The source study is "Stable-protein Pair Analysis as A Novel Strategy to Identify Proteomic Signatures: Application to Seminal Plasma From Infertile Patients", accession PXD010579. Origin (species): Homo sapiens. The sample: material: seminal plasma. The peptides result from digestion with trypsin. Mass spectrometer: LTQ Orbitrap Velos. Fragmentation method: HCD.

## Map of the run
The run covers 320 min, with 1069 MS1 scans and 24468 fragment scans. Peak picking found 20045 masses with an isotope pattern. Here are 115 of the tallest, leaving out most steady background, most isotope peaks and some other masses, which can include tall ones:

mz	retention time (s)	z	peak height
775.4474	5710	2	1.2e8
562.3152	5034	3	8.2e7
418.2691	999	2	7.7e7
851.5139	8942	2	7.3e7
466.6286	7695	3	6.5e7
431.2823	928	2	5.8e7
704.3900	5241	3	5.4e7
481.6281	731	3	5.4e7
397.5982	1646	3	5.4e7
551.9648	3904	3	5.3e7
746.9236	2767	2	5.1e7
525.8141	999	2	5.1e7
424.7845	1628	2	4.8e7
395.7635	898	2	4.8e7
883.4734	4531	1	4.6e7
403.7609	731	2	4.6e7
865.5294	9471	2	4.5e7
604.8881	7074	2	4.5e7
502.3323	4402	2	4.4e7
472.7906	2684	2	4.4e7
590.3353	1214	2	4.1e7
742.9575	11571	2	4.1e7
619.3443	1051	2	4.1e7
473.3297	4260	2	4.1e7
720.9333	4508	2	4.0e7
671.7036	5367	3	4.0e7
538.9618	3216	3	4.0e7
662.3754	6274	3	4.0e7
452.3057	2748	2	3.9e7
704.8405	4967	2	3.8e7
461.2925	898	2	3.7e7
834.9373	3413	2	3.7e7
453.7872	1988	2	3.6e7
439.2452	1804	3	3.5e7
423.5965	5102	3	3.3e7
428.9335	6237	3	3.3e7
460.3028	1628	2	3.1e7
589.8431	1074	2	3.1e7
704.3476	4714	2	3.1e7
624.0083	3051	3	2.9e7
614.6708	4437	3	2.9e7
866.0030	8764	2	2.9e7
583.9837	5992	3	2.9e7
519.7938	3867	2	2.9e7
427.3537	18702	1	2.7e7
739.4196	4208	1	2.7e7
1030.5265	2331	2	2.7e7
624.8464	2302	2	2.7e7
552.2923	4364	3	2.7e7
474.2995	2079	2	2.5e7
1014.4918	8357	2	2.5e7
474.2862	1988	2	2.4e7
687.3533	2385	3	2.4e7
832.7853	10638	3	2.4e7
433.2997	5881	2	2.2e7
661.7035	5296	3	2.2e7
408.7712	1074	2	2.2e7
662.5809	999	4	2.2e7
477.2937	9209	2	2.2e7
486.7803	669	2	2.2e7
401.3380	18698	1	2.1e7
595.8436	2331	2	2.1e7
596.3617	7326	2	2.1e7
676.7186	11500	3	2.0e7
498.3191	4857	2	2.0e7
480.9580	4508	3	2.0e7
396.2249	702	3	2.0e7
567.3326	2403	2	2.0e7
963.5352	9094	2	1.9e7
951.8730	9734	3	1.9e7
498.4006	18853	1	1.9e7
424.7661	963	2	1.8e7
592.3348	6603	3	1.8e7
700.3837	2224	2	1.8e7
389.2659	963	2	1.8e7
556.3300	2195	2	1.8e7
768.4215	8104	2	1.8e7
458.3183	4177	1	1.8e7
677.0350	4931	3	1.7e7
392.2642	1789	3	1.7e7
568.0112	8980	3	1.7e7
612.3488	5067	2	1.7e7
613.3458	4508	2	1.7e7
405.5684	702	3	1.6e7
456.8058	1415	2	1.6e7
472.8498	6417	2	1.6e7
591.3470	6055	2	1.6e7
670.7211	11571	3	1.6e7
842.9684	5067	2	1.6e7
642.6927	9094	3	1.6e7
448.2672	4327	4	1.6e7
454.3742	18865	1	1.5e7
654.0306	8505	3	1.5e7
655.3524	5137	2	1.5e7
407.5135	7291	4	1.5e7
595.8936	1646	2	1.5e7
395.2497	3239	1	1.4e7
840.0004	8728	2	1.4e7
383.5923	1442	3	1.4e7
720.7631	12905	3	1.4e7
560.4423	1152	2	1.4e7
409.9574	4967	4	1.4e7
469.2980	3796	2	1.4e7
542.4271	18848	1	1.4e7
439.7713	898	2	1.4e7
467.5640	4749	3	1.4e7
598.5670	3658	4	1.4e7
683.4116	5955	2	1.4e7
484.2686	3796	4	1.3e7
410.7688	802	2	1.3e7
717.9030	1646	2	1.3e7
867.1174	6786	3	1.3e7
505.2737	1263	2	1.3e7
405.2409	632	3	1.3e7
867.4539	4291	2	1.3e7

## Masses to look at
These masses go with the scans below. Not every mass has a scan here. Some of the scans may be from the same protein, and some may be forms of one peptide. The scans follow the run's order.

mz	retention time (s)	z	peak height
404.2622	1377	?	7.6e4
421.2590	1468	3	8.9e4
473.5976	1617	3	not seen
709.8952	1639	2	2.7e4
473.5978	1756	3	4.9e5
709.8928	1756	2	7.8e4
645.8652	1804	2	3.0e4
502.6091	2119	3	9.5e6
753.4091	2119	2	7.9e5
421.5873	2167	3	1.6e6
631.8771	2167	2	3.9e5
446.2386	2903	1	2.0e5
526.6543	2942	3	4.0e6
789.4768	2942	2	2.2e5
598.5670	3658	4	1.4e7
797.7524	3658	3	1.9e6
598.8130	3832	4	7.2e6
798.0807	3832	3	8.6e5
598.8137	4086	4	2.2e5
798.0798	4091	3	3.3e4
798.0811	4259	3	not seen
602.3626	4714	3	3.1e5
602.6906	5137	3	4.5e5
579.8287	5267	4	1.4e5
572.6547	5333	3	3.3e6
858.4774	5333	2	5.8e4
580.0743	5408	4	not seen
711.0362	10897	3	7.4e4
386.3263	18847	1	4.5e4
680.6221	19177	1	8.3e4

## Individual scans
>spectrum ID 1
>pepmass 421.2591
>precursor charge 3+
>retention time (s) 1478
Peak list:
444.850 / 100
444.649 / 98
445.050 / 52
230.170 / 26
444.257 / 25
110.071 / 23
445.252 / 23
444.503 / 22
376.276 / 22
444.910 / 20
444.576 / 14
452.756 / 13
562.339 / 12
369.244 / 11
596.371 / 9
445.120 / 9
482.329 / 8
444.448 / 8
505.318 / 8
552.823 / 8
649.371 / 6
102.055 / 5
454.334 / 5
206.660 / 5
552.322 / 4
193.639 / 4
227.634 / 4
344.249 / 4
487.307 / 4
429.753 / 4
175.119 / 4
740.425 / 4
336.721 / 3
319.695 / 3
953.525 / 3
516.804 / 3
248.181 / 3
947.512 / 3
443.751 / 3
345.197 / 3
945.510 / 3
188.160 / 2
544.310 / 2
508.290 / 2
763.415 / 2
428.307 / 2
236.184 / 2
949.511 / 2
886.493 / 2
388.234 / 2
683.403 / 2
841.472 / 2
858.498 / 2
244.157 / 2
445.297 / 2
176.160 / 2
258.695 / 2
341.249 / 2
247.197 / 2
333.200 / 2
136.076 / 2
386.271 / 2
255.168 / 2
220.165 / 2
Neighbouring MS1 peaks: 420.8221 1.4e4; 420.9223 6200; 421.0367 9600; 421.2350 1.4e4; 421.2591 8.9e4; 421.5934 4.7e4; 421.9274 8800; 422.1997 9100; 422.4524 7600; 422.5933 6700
Assignments: 376.276 -> y1; 505.318 -> y2; 562.339 -> y3; 649.371 -> y4; 763.415 -> y5; 386.271 -> b1; 193.639 -> b1^2+; 886.493 -> b6; 443.751 -> b6^2+; 487.307 -> y2-H2O; 244.157 -> y2-H2O^2+; 482.329 -> b2-NH3; 596.371 -> b3-NH3; 683.403 -> b4-NH3; 740.425 -> b5-NH3; 858.498 -> a6; 102.055 -> E immonium; 230.170 -> cleaved tag
Likeliest peptide: [TMT6plex]-RLNSGEK[TMT6plex]
P(correct): 90%
Close rivals: none close
From: Semenogelin-2 (SEMG2, Q02383)

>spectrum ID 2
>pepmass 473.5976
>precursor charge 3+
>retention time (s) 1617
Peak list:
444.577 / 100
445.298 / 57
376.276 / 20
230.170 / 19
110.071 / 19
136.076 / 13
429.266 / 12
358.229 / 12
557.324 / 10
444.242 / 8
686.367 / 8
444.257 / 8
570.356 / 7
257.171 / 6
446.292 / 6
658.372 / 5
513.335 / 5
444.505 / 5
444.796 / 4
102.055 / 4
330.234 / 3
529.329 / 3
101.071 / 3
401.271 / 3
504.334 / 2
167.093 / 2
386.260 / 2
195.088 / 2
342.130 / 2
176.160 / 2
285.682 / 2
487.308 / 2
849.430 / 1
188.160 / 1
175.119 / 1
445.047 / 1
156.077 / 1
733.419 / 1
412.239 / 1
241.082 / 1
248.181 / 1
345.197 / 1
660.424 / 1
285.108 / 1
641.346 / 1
Assignments: 376.276 -> y1; 513.335 -> y2; 257.171 -> y2^2+; 570.356 -> y3; 285.682 -> y3^2+; 733.419 -> y4; 358.229 -> b1; 429.266 -> b2; 557.324 -> b3; 686.367 -> b4; 849.430 -> b5; 412.239 -> b2-NH3; 330.234 -> a1; 401.271 -> a2; 529.329 -> a3; 658.372 -> a4; 101.071 -> Q immonium; 102.055 -> E immonium; 110.071 -> H immonium; 136.076 -> Y immonium; 230.170 -> cleaved tag
Likeliest peptide: [TMT6plex]-QAQEYGHK[TMT6plex]
P(correct): 99%
Close rivals: none close
From: Semenogelin-2 (SEMG2, Q02383)

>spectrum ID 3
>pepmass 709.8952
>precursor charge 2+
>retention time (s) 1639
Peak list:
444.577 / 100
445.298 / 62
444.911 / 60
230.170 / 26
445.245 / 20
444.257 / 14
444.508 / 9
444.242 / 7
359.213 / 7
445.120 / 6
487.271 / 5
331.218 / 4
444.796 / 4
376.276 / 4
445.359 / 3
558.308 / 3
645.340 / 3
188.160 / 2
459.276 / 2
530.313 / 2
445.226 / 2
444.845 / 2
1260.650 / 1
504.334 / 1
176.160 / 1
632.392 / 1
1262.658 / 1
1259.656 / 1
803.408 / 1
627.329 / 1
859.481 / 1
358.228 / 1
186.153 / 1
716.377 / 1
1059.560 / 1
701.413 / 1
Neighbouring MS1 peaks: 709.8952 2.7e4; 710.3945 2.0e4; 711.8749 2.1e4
Assignments: no assignments
Likeliest peptide: no peptide assigned

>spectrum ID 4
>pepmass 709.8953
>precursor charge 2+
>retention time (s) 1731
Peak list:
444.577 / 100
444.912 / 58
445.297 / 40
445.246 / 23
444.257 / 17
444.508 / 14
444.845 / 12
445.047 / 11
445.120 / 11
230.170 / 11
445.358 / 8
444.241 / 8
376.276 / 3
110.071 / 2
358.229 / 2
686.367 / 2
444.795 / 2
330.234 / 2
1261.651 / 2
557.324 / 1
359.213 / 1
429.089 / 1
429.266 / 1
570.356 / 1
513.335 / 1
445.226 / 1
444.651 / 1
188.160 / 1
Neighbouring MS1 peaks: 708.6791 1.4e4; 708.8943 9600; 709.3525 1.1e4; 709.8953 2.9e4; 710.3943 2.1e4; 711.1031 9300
Same neutral mass as scan 2, in a different charge state, but 2 min later. Shared peaks include scan 2's b1, b2, b3, b4, y1, y2 and y3.
Assignments: 376.276 -> y1; 513.335 -> y2; 570.356 -> y3; 358.229 -> b1; 429.266 -> b2; 557.324 -> b3; 686.367 -> b4; 330.234 -> a1; 110.071 -> H immonium; 230.170 -> cleaved tag
Likeliest peptide: [TMT6plex]-QAQEYGHK[TMT6plex]
P(correct): 90%
Close rivals: none close
From: Semenogelin-2 (SEMG2, Q02383)

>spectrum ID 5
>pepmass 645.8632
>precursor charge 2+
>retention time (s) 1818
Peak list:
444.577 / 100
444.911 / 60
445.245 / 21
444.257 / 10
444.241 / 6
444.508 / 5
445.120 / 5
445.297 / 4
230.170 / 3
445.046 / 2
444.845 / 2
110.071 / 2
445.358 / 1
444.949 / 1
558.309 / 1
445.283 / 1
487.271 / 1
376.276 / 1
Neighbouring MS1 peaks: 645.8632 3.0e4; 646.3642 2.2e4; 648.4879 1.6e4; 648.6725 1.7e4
Assignments: 376.276 -> y1; 558.309 -> b3; 110.071 -> H immonium; 230.170 -> cleaved tag
Likeliest peptide: [TMT6plex]-AQEYGHK[TMT6plex]
P(correct): 40%
Close rivals: none close
From: Semenogelin-2 (SEMG2, Q02383), if the peptide is right

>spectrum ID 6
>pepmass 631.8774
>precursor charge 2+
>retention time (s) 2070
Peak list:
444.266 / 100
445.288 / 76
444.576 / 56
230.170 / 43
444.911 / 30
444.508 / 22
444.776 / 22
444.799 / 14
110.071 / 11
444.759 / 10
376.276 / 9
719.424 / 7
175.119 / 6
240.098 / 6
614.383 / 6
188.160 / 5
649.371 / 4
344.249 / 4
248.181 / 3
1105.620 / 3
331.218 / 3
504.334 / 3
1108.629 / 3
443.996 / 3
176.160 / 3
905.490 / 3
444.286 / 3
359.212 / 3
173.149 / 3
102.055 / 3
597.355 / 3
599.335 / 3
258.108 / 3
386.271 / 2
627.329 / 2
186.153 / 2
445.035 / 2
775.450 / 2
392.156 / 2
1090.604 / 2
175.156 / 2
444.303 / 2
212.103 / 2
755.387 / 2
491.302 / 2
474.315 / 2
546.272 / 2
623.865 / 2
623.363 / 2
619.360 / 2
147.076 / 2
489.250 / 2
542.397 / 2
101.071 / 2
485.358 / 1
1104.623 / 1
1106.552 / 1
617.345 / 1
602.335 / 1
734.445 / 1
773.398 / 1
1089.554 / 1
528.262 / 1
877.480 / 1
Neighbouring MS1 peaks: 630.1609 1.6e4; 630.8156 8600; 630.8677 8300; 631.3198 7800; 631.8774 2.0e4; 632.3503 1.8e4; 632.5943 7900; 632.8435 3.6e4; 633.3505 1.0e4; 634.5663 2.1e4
Assignments: no assignments
Likeliest peptide: no peptide assigned

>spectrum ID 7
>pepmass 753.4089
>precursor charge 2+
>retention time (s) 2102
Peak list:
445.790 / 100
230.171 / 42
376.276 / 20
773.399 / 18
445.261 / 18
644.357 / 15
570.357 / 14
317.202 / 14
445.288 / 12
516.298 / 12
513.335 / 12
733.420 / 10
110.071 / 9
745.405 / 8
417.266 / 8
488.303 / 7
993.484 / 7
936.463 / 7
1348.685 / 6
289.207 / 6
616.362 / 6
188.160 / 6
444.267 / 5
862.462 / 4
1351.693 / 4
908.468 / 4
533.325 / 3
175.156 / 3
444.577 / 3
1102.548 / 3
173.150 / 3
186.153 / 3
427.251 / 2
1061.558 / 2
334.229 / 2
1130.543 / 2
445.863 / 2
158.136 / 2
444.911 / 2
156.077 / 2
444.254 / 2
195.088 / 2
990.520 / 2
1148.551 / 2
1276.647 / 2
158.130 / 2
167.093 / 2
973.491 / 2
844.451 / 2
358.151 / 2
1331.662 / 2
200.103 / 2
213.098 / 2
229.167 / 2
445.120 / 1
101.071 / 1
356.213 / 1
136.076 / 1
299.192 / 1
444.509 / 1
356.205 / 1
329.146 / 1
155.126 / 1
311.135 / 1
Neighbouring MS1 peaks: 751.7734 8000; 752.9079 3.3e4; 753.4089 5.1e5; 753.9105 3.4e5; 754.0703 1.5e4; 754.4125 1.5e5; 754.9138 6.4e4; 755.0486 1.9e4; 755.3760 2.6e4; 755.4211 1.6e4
Compared with scan 4, the neutral mass is about 87.03 Da heavier. Recurring here: scan 4's y1, y2 and y3. Shifted by that mass: that scan's b1 to 445.261 (b2 here), b2 to 516.298 (b3 here), b3 to 644.357 (b4 here), b4 to 773.399 (b5 here).
Assignments: 376.276 -> y1; 513.335 -> y2; 570.357 -> y3; 733.420 -> y4; 862.462 -> y5; 990.520 -> y6; 1061.558 -> y7; 317.202 -> b1; 445.261 -> b2; 516.298 -> b3; 644.357 -> b4; 773.399 -> b5; 936.463 -> b6; 993.484 -> b7; 1130.543 -> b8; 844.451 -> y5-H2O; 973.491 -> y6-NH3; 427.251 -> b2-H2O; 289.207 -> a1; 417.266 -> a2; 488.303 -> a3; 616.362 -> a4; 745.405 -> a5; 908.468 -> a6; 1102.548 -> a8; 167.093 -> int(GH-CO); 195.088 -> int(GH); 200.103 -> int(QA); 311.135 -> int(AQE-H2O); 329.146 -> int(AQE); 358.151 -> int(YGH); 101.071 -> Q immonium; 110.071 -> H immonium; 136.076 -> Y immonium; 230.171 -> cleaved tag
Likeliest peptide: [TMT6plex]-SQAQEYGHK[TMT6plex]
P(correct): 99%
Close rivals: none close
From: Semenogelin-2 (SEMG2, Q02383)

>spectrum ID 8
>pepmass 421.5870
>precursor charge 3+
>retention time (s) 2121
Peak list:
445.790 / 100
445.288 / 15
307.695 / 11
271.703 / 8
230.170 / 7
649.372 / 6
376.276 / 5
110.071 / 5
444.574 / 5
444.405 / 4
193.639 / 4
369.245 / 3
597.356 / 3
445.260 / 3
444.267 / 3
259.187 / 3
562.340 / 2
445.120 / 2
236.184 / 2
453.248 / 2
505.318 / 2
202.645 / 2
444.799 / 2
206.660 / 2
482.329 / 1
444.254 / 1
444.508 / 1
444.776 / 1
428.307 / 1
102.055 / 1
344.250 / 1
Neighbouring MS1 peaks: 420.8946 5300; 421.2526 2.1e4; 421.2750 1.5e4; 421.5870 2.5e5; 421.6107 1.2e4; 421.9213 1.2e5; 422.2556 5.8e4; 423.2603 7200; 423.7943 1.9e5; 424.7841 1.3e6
Compared with scan 1, the neutral mass is about 0.98 Da heavier. The peaks in common include scan 1's b1^2+, y1, y2, y3 and y4.
Assignments: 376.276 -> y1; 505.318 -> y2; 562.340 -> y3; 649.372 -> y4; 193.639 -> b1^2+; 307.695 -> b3^2+; 482.329 -> b2-NH3; 597.356 -> b3-NH3; 102.055 -> E immonium; 230.170 -> cleaved tag
Likeliest peptide: [TMT6plex]-RLN[Deamidated]SGEK[TMT6plex]
P(correct): 98%
Close rivals: none close
From: Semenogelin-2 (SEMG2, Q02383)

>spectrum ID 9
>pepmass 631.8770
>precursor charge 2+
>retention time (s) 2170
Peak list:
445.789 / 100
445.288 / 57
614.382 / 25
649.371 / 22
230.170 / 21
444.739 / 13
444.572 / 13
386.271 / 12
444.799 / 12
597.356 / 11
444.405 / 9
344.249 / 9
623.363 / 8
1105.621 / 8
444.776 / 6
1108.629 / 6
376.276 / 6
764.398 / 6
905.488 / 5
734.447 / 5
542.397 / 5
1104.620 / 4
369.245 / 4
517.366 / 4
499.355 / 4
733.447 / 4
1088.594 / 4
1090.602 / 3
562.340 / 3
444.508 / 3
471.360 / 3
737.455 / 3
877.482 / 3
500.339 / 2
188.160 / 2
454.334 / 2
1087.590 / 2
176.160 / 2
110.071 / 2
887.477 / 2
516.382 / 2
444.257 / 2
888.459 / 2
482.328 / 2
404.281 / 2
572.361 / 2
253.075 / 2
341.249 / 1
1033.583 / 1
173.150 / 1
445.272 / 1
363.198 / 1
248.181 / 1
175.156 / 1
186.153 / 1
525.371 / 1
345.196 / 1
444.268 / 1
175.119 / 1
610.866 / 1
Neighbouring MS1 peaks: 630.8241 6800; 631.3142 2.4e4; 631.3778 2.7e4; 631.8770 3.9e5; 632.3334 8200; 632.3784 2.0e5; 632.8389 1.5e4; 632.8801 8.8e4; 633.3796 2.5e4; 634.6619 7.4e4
The same neutral mass as scan 8, at another charge. Recurring here: that scan's y1, y3 and y4.
Assignments: 376.276 -> y1; 562.340 -> y3; 649.371 -> y4; 764.398 -> y5; 877.482 -> y6; 386.271 -> b1; 499.355 -> b2; 614.382 -> b3; 887.477 -> b6; 482.328 -> b2-NH3; 597.356 -> b3-NH3; 471.360 -> a2; 623.363 -> parent-NH3^2+; 230.170 -> cleaved tag
Likeliest peptide: [TMT6plex]-RLN[Deamidated]SGEK[TMT6plex]
P(correct): 99%
Close rivals: none close
From: Semenogelin-2 (SEMG2, Q02383)

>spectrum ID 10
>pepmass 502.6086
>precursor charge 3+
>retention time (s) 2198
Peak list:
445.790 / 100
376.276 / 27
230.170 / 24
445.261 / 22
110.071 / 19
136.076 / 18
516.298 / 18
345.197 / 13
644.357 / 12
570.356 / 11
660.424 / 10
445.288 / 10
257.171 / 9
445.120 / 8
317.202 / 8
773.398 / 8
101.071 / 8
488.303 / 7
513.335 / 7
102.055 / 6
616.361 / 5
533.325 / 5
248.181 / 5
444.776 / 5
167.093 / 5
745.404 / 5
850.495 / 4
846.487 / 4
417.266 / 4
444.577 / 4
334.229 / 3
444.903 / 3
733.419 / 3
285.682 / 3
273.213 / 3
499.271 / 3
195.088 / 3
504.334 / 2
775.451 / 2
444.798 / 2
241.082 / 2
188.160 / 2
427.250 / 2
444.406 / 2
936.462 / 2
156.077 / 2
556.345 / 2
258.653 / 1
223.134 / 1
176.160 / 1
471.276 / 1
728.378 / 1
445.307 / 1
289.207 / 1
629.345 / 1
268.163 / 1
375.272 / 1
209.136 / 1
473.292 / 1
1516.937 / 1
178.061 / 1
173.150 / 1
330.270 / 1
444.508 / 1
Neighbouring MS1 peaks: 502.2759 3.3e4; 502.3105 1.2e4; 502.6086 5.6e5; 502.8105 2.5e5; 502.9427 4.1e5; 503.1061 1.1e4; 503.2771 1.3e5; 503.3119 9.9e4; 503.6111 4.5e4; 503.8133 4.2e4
Same neutral mass as scan 7, at another charge, but 2 min later. Recurring here: that scan's b3, b4, b5, b6, y1, y2, y3 and y4.
Assignments: 376.276 -> y1; 513.335 -> y2; 257.171 -> y2^2+; 570.356 -> y3; 285.682 -> y3^2+; 733.419 -> y4; 317.202 -> b1; 445.261 -> b2; 516.298 -> b3; 644.357 -> b4; 773.398 -> b5; 936.462 -> b6; 427.250 -> b2-H2O; 499.271 -> b3-NH3; 289.207 -> a1; 417.266 -> a2; 488.303 -> a3; 616.361 -> a4; 745.404 -> a5; 167.093 -> int(GH-CO); 195.088 -> int(GH); 101.071 -> Q immonium; 102.055 -> E immonium; 110.071 -> H immonium; 136.076 -> Y immonium; 230.170 -> cleaved tag
Likeliest peptide: [TMT6plex]-SQAQEYGHK[TMT6plex]
P(correct): 99%
Close rivals: none close
From: Semenogelin-2 (SEMG2, Q02383)

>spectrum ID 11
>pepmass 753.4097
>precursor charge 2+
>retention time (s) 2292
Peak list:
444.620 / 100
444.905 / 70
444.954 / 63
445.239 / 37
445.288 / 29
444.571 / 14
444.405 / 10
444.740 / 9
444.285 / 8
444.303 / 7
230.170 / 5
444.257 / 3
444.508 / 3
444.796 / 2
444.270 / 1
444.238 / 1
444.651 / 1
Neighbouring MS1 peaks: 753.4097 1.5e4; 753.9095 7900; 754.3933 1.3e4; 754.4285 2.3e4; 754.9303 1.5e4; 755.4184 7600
Assignments: 230.170 -> cleaved tag
Likeliest peptide: [TMT6plex]-SQAQEYGHK[TMT6plex]
P(correct): 60%
Close rivals: none close
From: Semenogelin-2 (SEMG2, Q02383), if the peptide is right

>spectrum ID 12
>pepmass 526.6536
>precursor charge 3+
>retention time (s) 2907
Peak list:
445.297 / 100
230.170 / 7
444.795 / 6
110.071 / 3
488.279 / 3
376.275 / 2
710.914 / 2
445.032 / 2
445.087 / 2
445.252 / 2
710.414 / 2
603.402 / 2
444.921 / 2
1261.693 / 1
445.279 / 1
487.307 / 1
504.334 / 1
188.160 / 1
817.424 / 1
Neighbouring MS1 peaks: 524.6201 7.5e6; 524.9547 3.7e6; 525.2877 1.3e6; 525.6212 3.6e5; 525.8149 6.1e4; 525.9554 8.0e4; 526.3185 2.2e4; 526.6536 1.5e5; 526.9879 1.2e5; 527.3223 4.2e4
Assignments: 376.275 -> y1; 504.334 -> y2; 603.402 -> y3; 488.279 -> b5^2+; 487.307 -> y2-NH3; 230.170 -> cleaved tag
Likeliest peptide: [TMT6plex]-SGEK[TMT6plex]DVQK[TMT6plex]
P(correct): 85%
Close rivals: none close
From: Semenogelin-2 (SEMG2, Q02383)

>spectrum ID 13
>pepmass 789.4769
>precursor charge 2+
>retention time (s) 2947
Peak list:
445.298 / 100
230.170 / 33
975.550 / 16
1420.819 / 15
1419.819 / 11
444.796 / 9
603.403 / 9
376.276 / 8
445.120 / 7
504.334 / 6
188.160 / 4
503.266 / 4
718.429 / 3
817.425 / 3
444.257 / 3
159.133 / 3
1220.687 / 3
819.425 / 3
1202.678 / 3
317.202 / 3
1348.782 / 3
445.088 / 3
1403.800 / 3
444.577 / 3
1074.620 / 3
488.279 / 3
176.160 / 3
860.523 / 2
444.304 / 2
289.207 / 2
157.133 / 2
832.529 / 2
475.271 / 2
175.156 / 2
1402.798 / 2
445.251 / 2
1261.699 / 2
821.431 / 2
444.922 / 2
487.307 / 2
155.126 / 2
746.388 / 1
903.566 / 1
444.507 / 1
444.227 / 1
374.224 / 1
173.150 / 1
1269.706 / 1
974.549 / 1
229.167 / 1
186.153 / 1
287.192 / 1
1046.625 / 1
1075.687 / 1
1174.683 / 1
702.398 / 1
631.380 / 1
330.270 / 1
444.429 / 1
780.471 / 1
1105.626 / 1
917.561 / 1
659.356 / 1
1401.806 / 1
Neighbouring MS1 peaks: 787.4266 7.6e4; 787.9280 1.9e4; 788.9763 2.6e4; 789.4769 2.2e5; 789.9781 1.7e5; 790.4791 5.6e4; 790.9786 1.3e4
The same neutral mass as scan 12, at another charge. The peaks in common include that scan's b5^2+, y1, y2 and y3.
Assignments: 376.276 -> y1; 504.334 -> y2; 603.403 -> y3; 718.429 -> y4; 1075.687 -> y5; 631.380 -> y7^2+; 317.202 -> b1; 374.224 -> b2; 503.266 -> b3; 860.523 -> b4; 975.550 -> b5; 488.279 -> b5^2+; 1074.620 -> b6; 1202.678 -> b7; 487.307 -> y2-NH3; 289.207 -> a1; 475.271 -> a3; 832.529 -> a4; 1046.625 -> a6; 1174.683 -> a7; 780.471 -> parent-H2O^2+; 659.356 -> int(GEK[TMT6plex]D); 230.170 -> cleaved tag
Likeliest peptide: [TMT6plex]-SGEK[TMT6plex]DVQK[TMT6plex]
P(correct): 99%
Close rivals: none close
From: Semenogelin-2 (SEMG2, Q02383)

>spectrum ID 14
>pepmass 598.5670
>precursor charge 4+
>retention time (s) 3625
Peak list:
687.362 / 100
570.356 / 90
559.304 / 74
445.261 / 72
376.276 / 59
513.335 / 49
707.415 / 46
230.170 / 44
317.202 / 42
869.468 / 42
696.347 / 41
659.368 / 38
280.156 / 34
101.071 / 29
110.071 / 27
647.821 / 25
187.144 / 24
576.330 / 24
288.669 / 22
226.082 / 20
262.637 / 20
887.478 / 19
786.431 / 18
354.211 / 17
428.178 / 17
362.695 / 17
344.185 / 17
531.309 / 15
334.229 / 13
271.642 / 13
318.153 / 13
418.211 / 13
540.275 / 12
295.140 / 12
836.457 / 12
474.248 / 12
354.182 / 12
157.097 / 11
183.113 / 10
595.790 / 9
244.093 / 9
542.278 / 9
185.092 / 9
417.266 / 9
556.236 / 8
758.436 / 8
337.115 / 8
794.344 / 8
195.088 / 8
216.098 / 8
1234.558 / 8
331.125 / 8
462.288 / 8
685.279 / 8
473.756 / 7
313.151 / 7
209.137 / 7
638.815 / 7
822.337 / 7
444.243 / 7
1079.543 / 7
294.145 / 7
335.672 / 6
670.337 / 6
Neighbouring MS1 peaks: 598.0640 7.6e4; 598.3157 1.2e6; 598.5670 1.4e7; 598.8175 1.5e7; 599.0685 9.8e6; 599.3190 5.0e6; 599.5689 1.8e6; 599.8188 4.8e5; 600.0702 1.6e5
Assignments: 376.276 -> y1; 513.335 -> y2; 570.356 -> y3; 707.415 -> y4; 354.211 -> y4^2+; 836.457 -> y5; 1079.543 -> y7; 540.275 -> y7^2+; 647.821 -> y9^2+; 696.347 -> y10^2+; 317.202 -> b1; 445.261 -> b2; 559.304 -> b3; 687.362 -> b4; 786.431 -> b5; 887.478 -> b6; 473.756 -> y6-H2O^2+; 474.248 -> y6-NH3^2+; 595.790 -> y8-NH3^2+; 638.815 -> y9-H2O^2+; 542.278 -> b3-NH3; 670.337 -> b4-NH3; 869.468 -> b6-H2O; 417.266 -> a2; 531.309 -> a3; 659.368 -> a4; 758.436 -> a5; 157.097 -> int(PS-CO); 185.092 -> int(PS); 195.088 -> int(HG); 216.098 -> int(SQ); 244.093 -> int(QD); 295.140 -> int(PSQ-H2O); 313.151 -> int(PSQ); 331.125 -> int(SQD); 428.178 -> int(PSQD); 556.236 -> int(PSQDQ); 685.279 -> int(PSQDQE); 101.071 -> Q immonium; 110.071 -> H immonium; 230.170 -> cleaved tag
Likeliest peptide: [TMT6plex]-SQNQVTIPSQDQEHGHK[TMT6plex]
P(correct): 99%
Close rivals: none close
From: Semenogelin-2 (SEMG2, Q02383)

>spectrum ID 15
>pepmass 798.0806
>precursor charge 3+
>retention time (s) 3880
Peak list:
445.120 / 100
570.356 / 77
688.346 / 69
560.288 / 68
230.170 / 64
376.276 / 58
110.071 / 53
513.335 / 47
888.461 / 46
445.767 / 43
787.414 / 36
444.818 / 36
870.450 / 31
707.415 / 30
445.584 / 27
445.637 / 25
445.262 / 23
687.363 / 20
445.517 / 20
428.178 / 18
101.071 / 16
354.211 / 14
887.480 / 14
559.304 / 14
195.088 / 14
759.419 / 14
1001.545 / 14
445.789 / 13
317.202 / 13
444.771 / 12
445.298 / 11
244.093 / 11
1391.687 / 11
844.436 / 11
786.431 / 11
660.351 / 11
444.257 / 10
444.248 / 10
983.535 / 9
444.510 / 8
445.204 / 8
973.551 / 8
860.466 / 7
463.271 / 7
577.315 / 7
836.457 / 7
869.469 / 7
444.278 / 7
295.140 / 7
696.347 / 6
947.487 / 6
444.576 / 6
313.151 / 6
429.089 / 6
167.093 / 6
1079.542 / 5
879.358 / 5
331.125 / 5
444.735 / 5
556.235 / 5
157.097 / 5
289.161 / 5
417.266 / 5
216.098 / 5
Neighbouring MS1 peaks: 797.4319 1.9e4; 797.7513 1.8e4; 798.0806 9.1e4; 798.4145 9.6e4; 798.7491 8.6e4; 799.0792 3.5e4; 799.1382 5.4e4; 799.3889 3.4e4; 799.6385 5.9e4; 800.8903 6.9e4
Against scan 14, this peptide measures about 0.98 Da heavier. The peaks in common include scan 14's y1, y2, y3, y4, y4^2+, y5, y7 and y10^2+. Moved by the same mass: that scan's b3 to 560.288, b4 to 688.346, b5 to 787.414, b6 to 888.461.
Assignments: 376.276 -> y1; 513.335 -> y2; 570.356 -> y3; 707.415 -> y4; 354.211 -> y4^2+; 836.457 -> y5; 1079.542 -> y7; 1391.687 -> y10; 696.347 -> y10^2+; 317.202 -> b1; 445.262 -> b2; 560.288 -> b3; 688.346 -> b4; 787.414 -> b5; 888.461 -> b6; 1001.545 -> b7; 947.487 -> y6-NH3; 844.436 -> y13-NH3^2+; 870.450 -> b6-H2O; 983.535 -> b7-H2O; 417.266 -> a2; 660.351 -> a4; 759.419 -> a5; 860.466 -> a6; 973.551 -> a7; 167.093 -> int(HG-CO); 195.088 -> int(HG); 216.098 -> int(SQ); 244.093 -> int(QN[Deamidated]); 295.140 -> int(PSQ-H2O); 313.151 -> int(PSQ); 331.125 -> int(SQD); 428.178 -> int(PSQD); 556.235 -> int(PSQDQ); 101.071 -> Q immonium; 110.071 -> H immonium; 230.170 -> cleaved tag
Likeliest peptide: [TMT6plex]-SQN[Deamidated]QVTIPSQDQEHGHK[TMT6plex]
P(correct): 90%
Close rivals: [TMT6plex]-SQNQ[Deamidated]VTIPSQDQEHGHK[TMT6plex] (prob. 10%)
Localization is not certain.
From: Semenogelin-2 (SEMG2, Q02383)

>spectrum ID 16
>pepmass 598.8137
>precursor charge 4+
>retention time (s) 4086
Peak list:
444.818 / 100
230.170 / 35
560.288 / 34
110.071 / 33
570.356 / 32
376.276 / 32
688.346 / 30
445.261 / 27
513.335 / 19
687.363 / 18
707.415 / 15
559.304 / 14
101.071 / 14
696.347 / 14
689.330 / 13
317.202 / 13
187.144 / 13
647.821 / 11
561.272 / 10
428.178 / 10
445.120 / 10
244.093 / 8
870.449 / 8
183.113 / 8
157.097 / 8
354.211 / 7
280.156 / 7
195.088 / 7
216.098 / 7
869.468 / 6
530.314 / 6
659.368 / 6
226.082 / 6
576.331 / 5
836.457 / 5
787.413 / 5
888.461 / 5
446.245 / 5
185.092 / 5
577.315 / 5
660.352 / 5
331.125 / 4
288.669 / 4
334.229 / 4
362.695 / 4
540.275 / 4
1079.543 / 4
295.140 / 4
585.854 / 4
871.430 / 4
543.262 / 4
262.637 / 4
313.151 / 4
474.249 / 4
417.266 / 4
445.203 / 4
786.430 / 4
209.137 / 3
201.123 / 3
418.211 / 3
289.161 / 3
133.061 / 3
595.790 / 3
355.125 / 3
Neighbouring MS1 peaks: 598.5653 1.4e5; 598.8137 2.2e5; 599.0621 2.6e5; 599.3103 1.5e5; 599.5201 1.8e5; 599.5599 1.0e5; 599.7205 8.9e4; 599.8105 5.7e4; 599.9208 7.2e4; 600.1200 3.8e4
The same neutral mass as scan 15, in a different charge state, but 3 min later. Shared peaks include scan 15's y1, y2, y3, y4, y4^2+, y5, y7 and y10^2+.
Assignments: 376.276 -> y1; 513.335 -> y2; 570.356 -> y3; 707.415 -> y4; 354.211 -> y4^2+; 836.457 -> y5; 1079.543 -> y7; 540.275 -> y7^2+; 647.821 -> y9^2+; 696.347 -> y10^2+; 317.202 -> b1; 445.261 -> b2; 560.288 -> b3; 688.346 -> b4; 787.413 -> b5; 888.461 -> b6; 474.249 -> y6-NH3^2+; 595.790 -> y8-NH3^2+; 543.262 -> b3-NH3; 870.449 -> b6-H2O; 871.430 -> b6-NH3; 417.266 -> a2; 660.352 -> a4; 157.097 -> int(PS-CO); 183.113 -> int(VT-H2O); 185.092 -> int(PS); 195.088 -> int(HG); 201.123 -> int(VT); 216.098 -> int(SQ); 244.093 -> int(QN[Deamidated]); 295.140 -> int(PSQ-H2O); 313.151 -> int(PSQ); 331.125 -> int(SQD); 428.178 -> int(PSQD); 101.071 -> Q immonium; 110.071 -> H immonium; 230.170 -> cleaved tag
Likeliest peptide: [TMT6plex]-SQN[Deamidated]QVTIPSQDQEHGHK[TMT6plex]
P(correct): 70%
Close rivals: [TMT6plex]-SQNQ[Deamidated]VTIPSQDQEHGHK[TMT6plex] (prob. 10%); [TMT6plex]-SQ[Deamidated]NQVTIPSQDQEHGHK[TMT6plex] (prob. 10%)
Localization is not certain.
From: Semenogelin-2 (SEMG2, Q02383)

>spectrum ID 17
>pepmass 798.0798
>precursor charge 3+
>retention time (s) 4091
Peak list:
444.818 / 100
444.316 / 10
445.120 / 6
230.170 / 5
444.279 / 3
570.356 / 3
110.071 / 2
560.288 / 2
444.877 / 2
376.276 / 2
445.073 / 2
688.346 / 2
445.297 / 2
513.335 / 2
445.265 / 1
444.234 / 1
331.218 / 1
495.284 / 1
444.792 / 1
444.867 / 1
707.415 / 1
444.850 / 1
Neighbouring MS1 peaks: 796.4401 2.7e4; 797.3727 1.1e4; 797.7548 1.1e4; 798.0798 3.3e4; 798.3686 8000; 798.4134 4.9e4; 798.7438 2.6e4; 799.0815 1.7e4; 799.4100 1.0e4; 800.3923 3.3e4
The same precursor as scan 15, but 4 min later. Recurring here: scan 15's b2, b3, b4, y1, y2, y3 and y4.
Assignments: 376.276 -> y1; 513.335 -> y2; 570.356 -> y3; 707.415 -> y4; 445.265 -> b2; 560.288 -> b3; 688.346 -> b4; 110.071 -> H immonium; 230.170 -> cleaved tag
Likeliest peptide: [TMT6plex]-SQN[Deamidated]QVTIPSQDQEHGHK[TMT6plex]
P(correct): 85%
Close rivals: none close
From: Semenogelin-2 (SEMG2, Q02383)

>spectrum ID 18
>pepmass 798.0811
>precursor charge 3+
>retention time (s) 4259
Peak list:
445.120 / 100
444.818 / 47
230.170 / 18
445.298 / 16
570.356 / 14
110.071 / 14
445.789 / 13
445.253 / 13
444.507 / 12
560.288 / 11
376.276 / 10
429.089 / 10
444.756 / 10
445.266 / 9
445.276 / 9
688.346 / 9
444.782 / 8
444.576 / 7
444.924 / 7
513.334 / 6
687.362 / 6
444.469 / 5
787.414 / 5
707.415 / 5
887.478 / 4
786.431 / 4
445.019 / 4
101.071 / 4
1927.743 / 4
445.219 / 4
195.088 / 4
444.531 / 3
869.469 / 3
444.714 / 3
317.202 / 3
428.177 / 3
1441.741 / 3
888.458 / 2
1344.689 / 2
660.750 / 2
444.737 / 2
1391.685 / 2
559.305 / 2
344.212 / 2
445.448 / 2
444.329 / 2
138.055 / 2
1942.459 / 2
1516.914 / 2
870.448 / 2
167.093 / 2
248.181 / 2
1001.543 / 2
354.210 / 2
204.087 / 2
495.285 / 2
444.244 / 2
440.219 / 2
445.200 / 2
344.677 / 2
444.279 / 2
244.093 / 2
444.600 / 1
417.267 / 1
The same precursor as scan 15, but 6 min later. Recurring here: that scan's b6, b7, y1, y2, y3, y4, y4^2+ and y10.
Assignments: 376.276 -> y1; 513.334 -> y2; 570.356 -> y3; 707.415 -> y4; 354.210 -> y4^2+; 1391.685 -> y10; 317.202 -> b1; 560.288 -> b3; 688.346 -> b4; 787.414 -> b5; 888.458 -> b6; 1001.543 -> b7; 870.448 -> b6-H2O; 417.267 -> a2; 428.177 -> int(PSQD); 101.071 -> Q immonium; 110.071 -> H immonium; 230.170 -> cleaved tag
Likeliest peptide: [TMT6plex]-SQN[Deamidated]QVTIPSQDQEHGHK[TMT6plex]
P(correct): 90%
Close rivals: [TMT6plex]-SQNQ[Deamidated]VTIPSQDQEHGHK[TMT6plex] (prob. 5%)
Localization is not certain.
From: Semenogelin-2 (SEMG2, Q02383)

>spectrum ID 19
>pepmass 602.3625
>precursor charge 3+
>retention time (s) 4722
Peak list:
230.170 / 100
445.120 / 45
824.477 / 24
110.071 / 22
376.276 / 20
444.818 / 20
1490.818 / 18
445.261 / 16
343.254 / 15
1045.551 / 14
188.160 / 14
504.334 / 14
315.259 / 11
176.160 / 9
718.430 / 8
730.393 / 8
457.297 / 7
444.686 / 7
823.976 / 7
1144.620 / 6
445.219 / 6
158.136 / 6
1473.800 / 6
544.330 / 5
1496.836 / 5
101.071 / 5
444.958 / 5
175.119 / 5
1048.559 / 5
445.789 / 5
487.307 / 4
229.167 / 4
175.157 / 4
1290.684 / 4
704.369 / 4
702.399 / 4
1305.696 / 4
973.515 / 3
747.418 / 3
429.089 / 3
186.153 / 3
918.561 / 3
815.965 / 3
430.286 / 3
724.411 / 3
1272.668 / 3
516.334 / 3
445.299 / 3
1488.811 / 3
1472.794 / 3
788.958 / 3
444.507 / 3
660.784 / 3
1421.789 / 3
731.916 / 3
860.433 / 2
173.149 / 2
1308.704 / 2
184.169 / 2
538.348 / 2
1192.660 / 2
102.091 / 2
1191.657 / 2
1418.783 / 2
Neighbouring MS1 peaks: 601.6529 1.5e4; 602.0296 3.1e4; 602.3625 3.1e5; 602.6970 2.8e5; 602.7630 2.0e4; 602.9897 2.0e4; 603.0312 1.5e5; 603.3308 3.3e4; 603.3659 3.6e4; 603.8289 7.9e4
Relative to scan 13, the neutral mass is about 227.13 Da heavier. Shared peaks include that scan's y1, y2 and y4. Moved by the same mass: scan 13's b1 to 544.330 (b3 here), b3 to 730.393 (b5 here).
Assignments: 376.276 -> y1; 504.334 -> y2; 718.430 -> y4; 538.348 -> y5^2+; 731.916 -> y9^2+; 343.254 -> b1; 457.297 -> b2; 544.330 -> b3; 730.393 -> b5; 487.307 -> y2-NH3; 315.259 -> a1; 516.334 -> a3; 702.399 -> a5; 101.071 -> Q immonium; 230.170 -> cleaved tag
Likeliest peptide: [TMT6plex]-LNSGEK[TMT6plex]DVQK[TMT6plex]
P(correct): 99%
Close rivals: none close
From: Semenogelin-2 (SEMG2, Q02383)

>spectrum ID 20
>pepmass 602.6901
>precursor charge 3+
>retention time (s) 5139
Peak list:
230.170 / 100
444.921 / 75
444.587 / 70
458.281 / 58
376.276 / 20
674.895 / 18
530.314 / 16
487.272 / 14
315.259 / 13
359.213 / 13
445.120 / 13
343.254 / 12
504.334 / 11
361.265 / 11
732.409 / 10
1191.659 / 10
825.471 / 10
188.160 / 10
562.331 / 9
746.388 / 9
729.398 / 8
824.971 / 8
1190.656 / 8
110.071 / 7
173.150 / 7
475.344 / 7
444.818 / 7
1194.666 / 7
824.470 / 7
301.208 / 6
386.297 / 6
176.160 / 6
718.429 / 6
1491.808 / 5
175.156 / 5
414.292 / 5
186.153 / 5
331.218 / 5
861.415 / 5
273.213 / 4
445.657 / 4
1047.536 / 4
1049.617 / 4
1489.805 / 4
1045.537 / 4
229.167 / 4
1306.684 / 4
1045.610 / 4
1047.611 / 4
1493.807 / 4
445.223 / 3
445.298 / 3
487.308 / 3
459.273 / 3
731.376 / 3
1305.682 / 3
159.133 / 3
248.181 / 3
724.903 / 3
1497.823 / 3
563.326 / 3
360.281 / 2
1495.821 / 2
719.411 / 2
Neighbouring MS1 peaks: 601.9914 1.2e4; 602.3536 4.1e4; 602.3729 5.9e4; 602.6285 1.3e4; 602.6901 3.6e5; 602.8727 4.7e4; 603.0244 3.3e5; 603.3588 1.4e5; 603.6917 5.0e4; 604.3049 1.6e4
Against scan 19, the neutral mass is about 0.98 Da heavier. Recurring here: that scan's b1, y1, y2 and y4. Moved by the same mass, divided by the ion's charge: scan 19's b2 to 458.281, b5 to 731.376, y9^2+ to 732.409.
Assignments: 376.276 -> y1; 504.334 -> y2; 718.429 -> y4; 674.895 -> y8^2+; 732.409 -> y9^2+; 343.254 -> b1; 458.281 -> b2; 731.376 -> b5; 487.308 -> y2-NH3; 315.259 -> a1; 230.170 -> cleaved tag
Likeliest peptide: [TMT6plex]-LN[Deamidated]SGEK[TMT6plex]DVQK[TMT6plex]
P(correct): 99%
Close rivals: none close
From: Semenogelin-2 (SEMG2, Q02383)

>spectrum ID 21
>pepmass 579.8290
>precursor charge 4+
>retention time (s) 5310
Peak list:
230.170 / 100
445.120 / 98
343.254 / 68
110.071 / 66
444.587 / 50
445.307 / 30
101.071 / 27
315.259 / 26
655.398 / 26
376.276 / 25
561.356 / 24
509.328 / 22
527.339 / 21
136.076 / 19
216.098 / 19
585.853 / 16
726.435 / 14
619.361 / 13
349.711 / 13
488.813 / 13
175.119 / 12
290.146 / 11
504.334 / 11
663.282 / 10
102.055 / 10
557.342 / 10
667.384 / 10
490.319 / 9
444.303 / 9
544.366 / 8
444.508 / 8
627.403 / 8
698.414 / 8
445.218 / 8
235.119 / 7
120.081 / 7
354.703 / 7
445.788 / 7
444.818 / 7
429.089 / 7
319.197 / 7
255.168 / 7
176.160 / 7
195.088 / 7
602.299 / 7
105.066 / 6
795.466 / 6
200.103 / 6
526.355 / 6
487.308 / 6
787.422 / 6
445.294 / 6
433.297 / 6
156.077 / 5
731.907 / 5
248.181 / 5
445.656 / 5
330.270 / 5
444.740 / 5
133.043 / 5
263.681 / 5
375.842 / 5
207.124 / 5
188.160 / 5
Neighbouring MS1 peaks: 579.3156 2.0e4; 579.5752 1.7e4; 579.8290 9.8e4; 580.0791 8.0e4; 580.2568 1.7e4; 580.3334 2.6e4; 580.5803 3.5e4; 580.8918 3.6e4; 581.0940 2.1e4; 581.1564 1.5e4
Assignments: 376.276 -> y1; 490.319 -> y2; 619.361 -> y3; 488.813 -> y4^2+; 557.342 -> y5^2+; 585.853 -> y6^2+; 667.384 -> y7^2+; 731.907 -> y8^2+; 343.254 -> b1; 527.339 -> b3; 655.398 -> b4; 726.435 -> b5; 787.422 -> y9-NH3^2+; 509.328 -> b3-H2O; 315.259 -> a1; 627.403 -> a4; 101.071 -> Q immonium; 102.055 -> E immonium; 110.071 -> H immonium; 136.076 -> Y immonium; 230.170 -> cleaved tag
Likeliest peptide: [TMT6plex]-IPSQAQEYGHK[TMT6plex]ENK[TMT6plex]
P(correct): 99%
Close rivals: none close
From: Semenogelin-2 (SEMG2, Q02383)

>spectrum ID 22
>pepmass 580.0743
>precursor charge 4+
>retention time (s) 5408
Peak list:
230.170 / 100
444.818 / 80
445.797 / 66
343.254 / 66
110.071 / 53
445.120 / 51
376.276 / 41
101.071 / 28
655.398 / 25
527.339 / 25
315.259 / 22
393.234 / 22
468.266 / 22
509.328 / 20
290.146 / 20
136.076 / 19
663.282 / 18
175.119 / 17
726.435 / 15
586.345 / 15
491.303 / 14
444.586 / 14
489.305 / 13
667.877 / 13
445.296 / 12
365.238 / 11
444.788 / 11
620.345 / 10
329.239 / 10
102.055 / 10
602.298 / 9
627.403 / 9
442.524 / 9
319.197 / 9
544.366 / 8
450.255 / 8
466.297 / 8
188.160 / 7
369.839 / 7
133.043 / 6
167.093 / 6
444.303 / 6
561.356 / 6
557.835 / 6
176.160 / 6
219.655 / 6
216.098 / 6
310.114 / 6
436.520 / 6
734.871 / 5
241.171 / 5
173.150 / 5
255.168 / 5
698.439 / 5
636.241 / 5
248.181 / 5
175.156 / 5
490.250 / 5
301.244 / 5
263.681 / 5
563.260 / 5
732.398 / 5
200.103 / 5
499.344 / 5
Against scan 21, the neutral mass is about 0.98 Da heavier. Shared peaks include that scan's b1, b3, b4, b5 and y1. Shifted by that mass, divided by the ion's charge: that scan's y2 to 491.303, y3 to 620.345, y4^2+ to 489.305, y5^2+ to 557.835, y6^2+ to 586.345.
Assignments: 376.276 -> y1; 491.303 -> y2; 620.345 -> y3; 489.305 -> y4^2+; 557.835 -> y5^2+; 586.345 -> y6^2+; 667.877 -> y7^2+; 732.398 -> y8^2+; 343.254 -> b1; 527.339 -> b3; 655.398 -> b4; 726.435 -> b5; 509.328 -> b3-H2O; 315.259 -> a1; 499.344 -> a3; 627.403 -> a4; 698.439 -> a5; 101.071 -> Q immonium; 102.055 -> E immonium; 110.071 -> H immonium; 136.076 -> Y immonium; 230.170 -> cleaved tag
Likeliest peptide: [TMT6plex]-IPSQAQEYGHK[TMT6plex]EN[Deamidated]K[TMT6plex]
P(correct): 99%
Close rivals: none close
From: Semenogelin-2 (SEMG2, Q02383)

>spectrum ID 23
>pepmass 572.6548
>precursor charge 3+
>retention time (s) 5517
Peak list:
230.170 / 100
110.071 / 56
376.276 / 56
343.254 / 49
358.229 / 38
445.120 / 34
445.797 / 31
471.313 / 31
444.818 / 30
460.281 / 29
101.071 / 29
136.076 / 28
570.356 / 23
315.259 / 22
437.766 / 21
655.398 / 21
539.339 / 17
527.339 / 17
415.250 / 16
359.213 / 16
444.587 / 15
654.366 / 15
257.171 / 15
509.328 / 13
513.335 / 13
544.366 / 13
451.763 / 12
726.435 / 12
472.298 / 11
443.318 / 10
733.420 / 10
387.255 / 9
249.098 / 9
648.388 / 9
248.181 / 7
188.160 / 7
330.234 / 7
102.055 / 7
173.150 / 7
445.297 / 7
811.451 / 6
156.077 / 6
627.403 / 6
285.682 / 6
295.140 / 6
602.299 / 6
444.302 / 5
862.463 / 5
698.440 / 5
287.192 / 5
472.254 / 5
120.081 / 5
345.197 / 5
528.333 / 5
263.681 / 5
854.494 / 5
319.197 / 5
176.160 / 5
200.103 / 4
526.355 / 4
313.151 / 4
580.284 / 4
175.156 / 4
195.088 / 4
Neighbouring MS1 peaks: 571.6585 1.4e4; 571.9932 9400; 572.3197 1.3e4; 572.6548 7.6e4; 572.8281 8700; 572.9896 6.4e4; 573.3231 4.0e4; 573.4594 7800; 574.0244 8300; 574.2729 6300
Compared with scan 10, the neutral mass is about 210.14 Da heavier. The peaks in common include scan 10's y1, y2, y2^2+, y3, y3^2+ and y4. Moved by the same mass: scan 10's b1 to 527.339 (b3 here), b2 to 655.398 (b4 here), b3 to 726.435 (b5 here), b4 to 854.494 (b6 here).
Assignments: 376.276 -> y1; 513.335 -> y2; 257.171 -> y2^2+; 570.356 -> y3; 285.682 -> y3^2+; 733.420 -> y4; 862.463 -> y5; 343.254 -> b1; 527.339 -> b3; 655.398 -> b4; 726.435 -> b5; 854.494 -> b6; 509.328 -> b3-H2O; 315.259 -> a1; 627.403 -> a4; 698.440 -> a5; 295.140 -> int(PSQ-H2O); 313.151 -> int(PSQ); 101.071 -> Q immonium; 102.055 -> E immonium; 110.071 -> H immonium; 136.076 -> Y immonium; 230.170 -> cleaved tag
Likeliest peptide: [TMT6plex]-IPSQAQEYGHK[TMT6plex]
P(correct): 99%
Close rivals: none close
From: Semenogelin-2 (SEMG2, Q02383)

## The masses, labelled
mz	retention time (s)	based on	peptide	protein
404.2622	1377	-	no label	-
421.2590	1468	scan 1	[TMT6plex]-RLNSGEK[TMT6plex]	SEMG2
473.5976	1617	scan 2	[TMT6plex]-QAQEYGHK[TMT6plex]	SEMG2
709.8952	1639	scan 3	no label	-
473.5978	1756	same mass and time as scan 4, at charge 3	[TMT6plex]-QAQEYGHK[TMT6plex]	SEMG2
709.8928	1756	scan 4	[TMT6plex]-QAQEYGHK[TMT6plex]	SEMG2
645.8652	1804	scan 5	[TMT6plex]-AQEYGHK[TMT6plex] (only a guess)	SEMG2, if the peptide is right
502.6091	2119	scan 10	[TMT6plex]-SQAQEYGHK[TMT6plex]	SEMG2
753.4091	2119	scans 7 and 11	[TMT6plex]-SQAQEYGHK[TMT6plex]	SEMG2
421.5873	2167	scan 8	[TMT6plex]-RLN[Deamidated]SGEK[TMT6plex]	SEMG2
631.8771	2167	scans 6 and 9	[TMT6plex]-RLN[Deamidated]SGEK[TMT6plex]	SEMG2
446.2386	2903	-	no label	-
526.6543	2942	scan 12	[TMT6plex]-SGEK[TMT6plex]DVQK[TMT6plex]	SEMG2
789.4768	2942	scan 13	[TMT6plex]-SGEK[TMT6plex]DVQK[TMT6plex]	SEMG2
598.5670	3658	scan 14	[TMT6plex]-SQNQVTIPSQDQEHGHK[TMT6plex]	SEMG2
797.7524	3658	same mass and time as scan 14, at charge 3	[TMT6plex]-SQNQVTIPSQDQEHGHK[TMT6plex]	SEMG2
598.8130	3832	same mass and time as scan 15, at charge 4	[TMT6plex]-SQN[Deamidated]QVTIPSQDQEHGHK[TMT6plex] (site uncertain)	SEMG2
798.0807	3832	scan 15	[TMT6plex]-SQN[Deamidated]QVTIPSQDQEHGHK[TMT6plex] (site uncertain)	SEMG2
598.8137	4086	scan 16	[TMT6plex]-SQN[Deamidated]QVTIPSQDQEHGHK[TMT6plex] (site uncertain)	SEMG2
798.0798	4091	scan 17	[TMT6plex]-SQN[Deamidated]QVTIPSQDQEHGHK[TMT6plex]	SEMG2
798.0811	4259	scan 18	[TMT6plex]-SQN[Deamidated]QVTIPSQDQEHGHK[TMT6plex] (site uncertain)	SEMG2
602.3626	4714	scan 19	[TMT6plex]-LNSGEK[TMT6plex]DVQK[TMT6plex]	SEMG2
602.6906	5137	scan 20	[TMT6plex]-LN[Deamidated]SGEK[TMT6plex]DVQK[TMT6plex]	SEMG2
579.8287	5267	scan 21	[TMT6plex]-IPSQAQEYGHK[TMT6plex]ENK[TMT6plex]	SEMG2
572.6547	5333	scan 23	[TMT6plex]-IPSQAQEYGHK[TMT6plex]	SEMG2
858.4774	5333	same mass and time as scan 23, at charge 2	[TMT6plex]-IPSQAQEYGHK[TMT6plex]	SEMG2
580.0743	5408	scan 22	[TMT6plex]-IPSQAQEYGHK[TMT6plex]EN[Deamidated]K[TMT6plex]	SEMG2
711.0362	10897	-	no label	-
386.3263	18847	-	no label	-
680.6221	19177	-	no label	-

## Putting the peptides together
- Scans 1, 2, 4, 7, 8, 9, 10, 12, 13, 14, 15, 16, 17, 18, 19, 20, 21, 22 and 23: 8 peptides of Semenogelin-2 (SEMG2, Q02383). These scans cover residues 392-405, 417-427 and 446-462 of its 582 residues. Scans 5 and 11 may belong here too.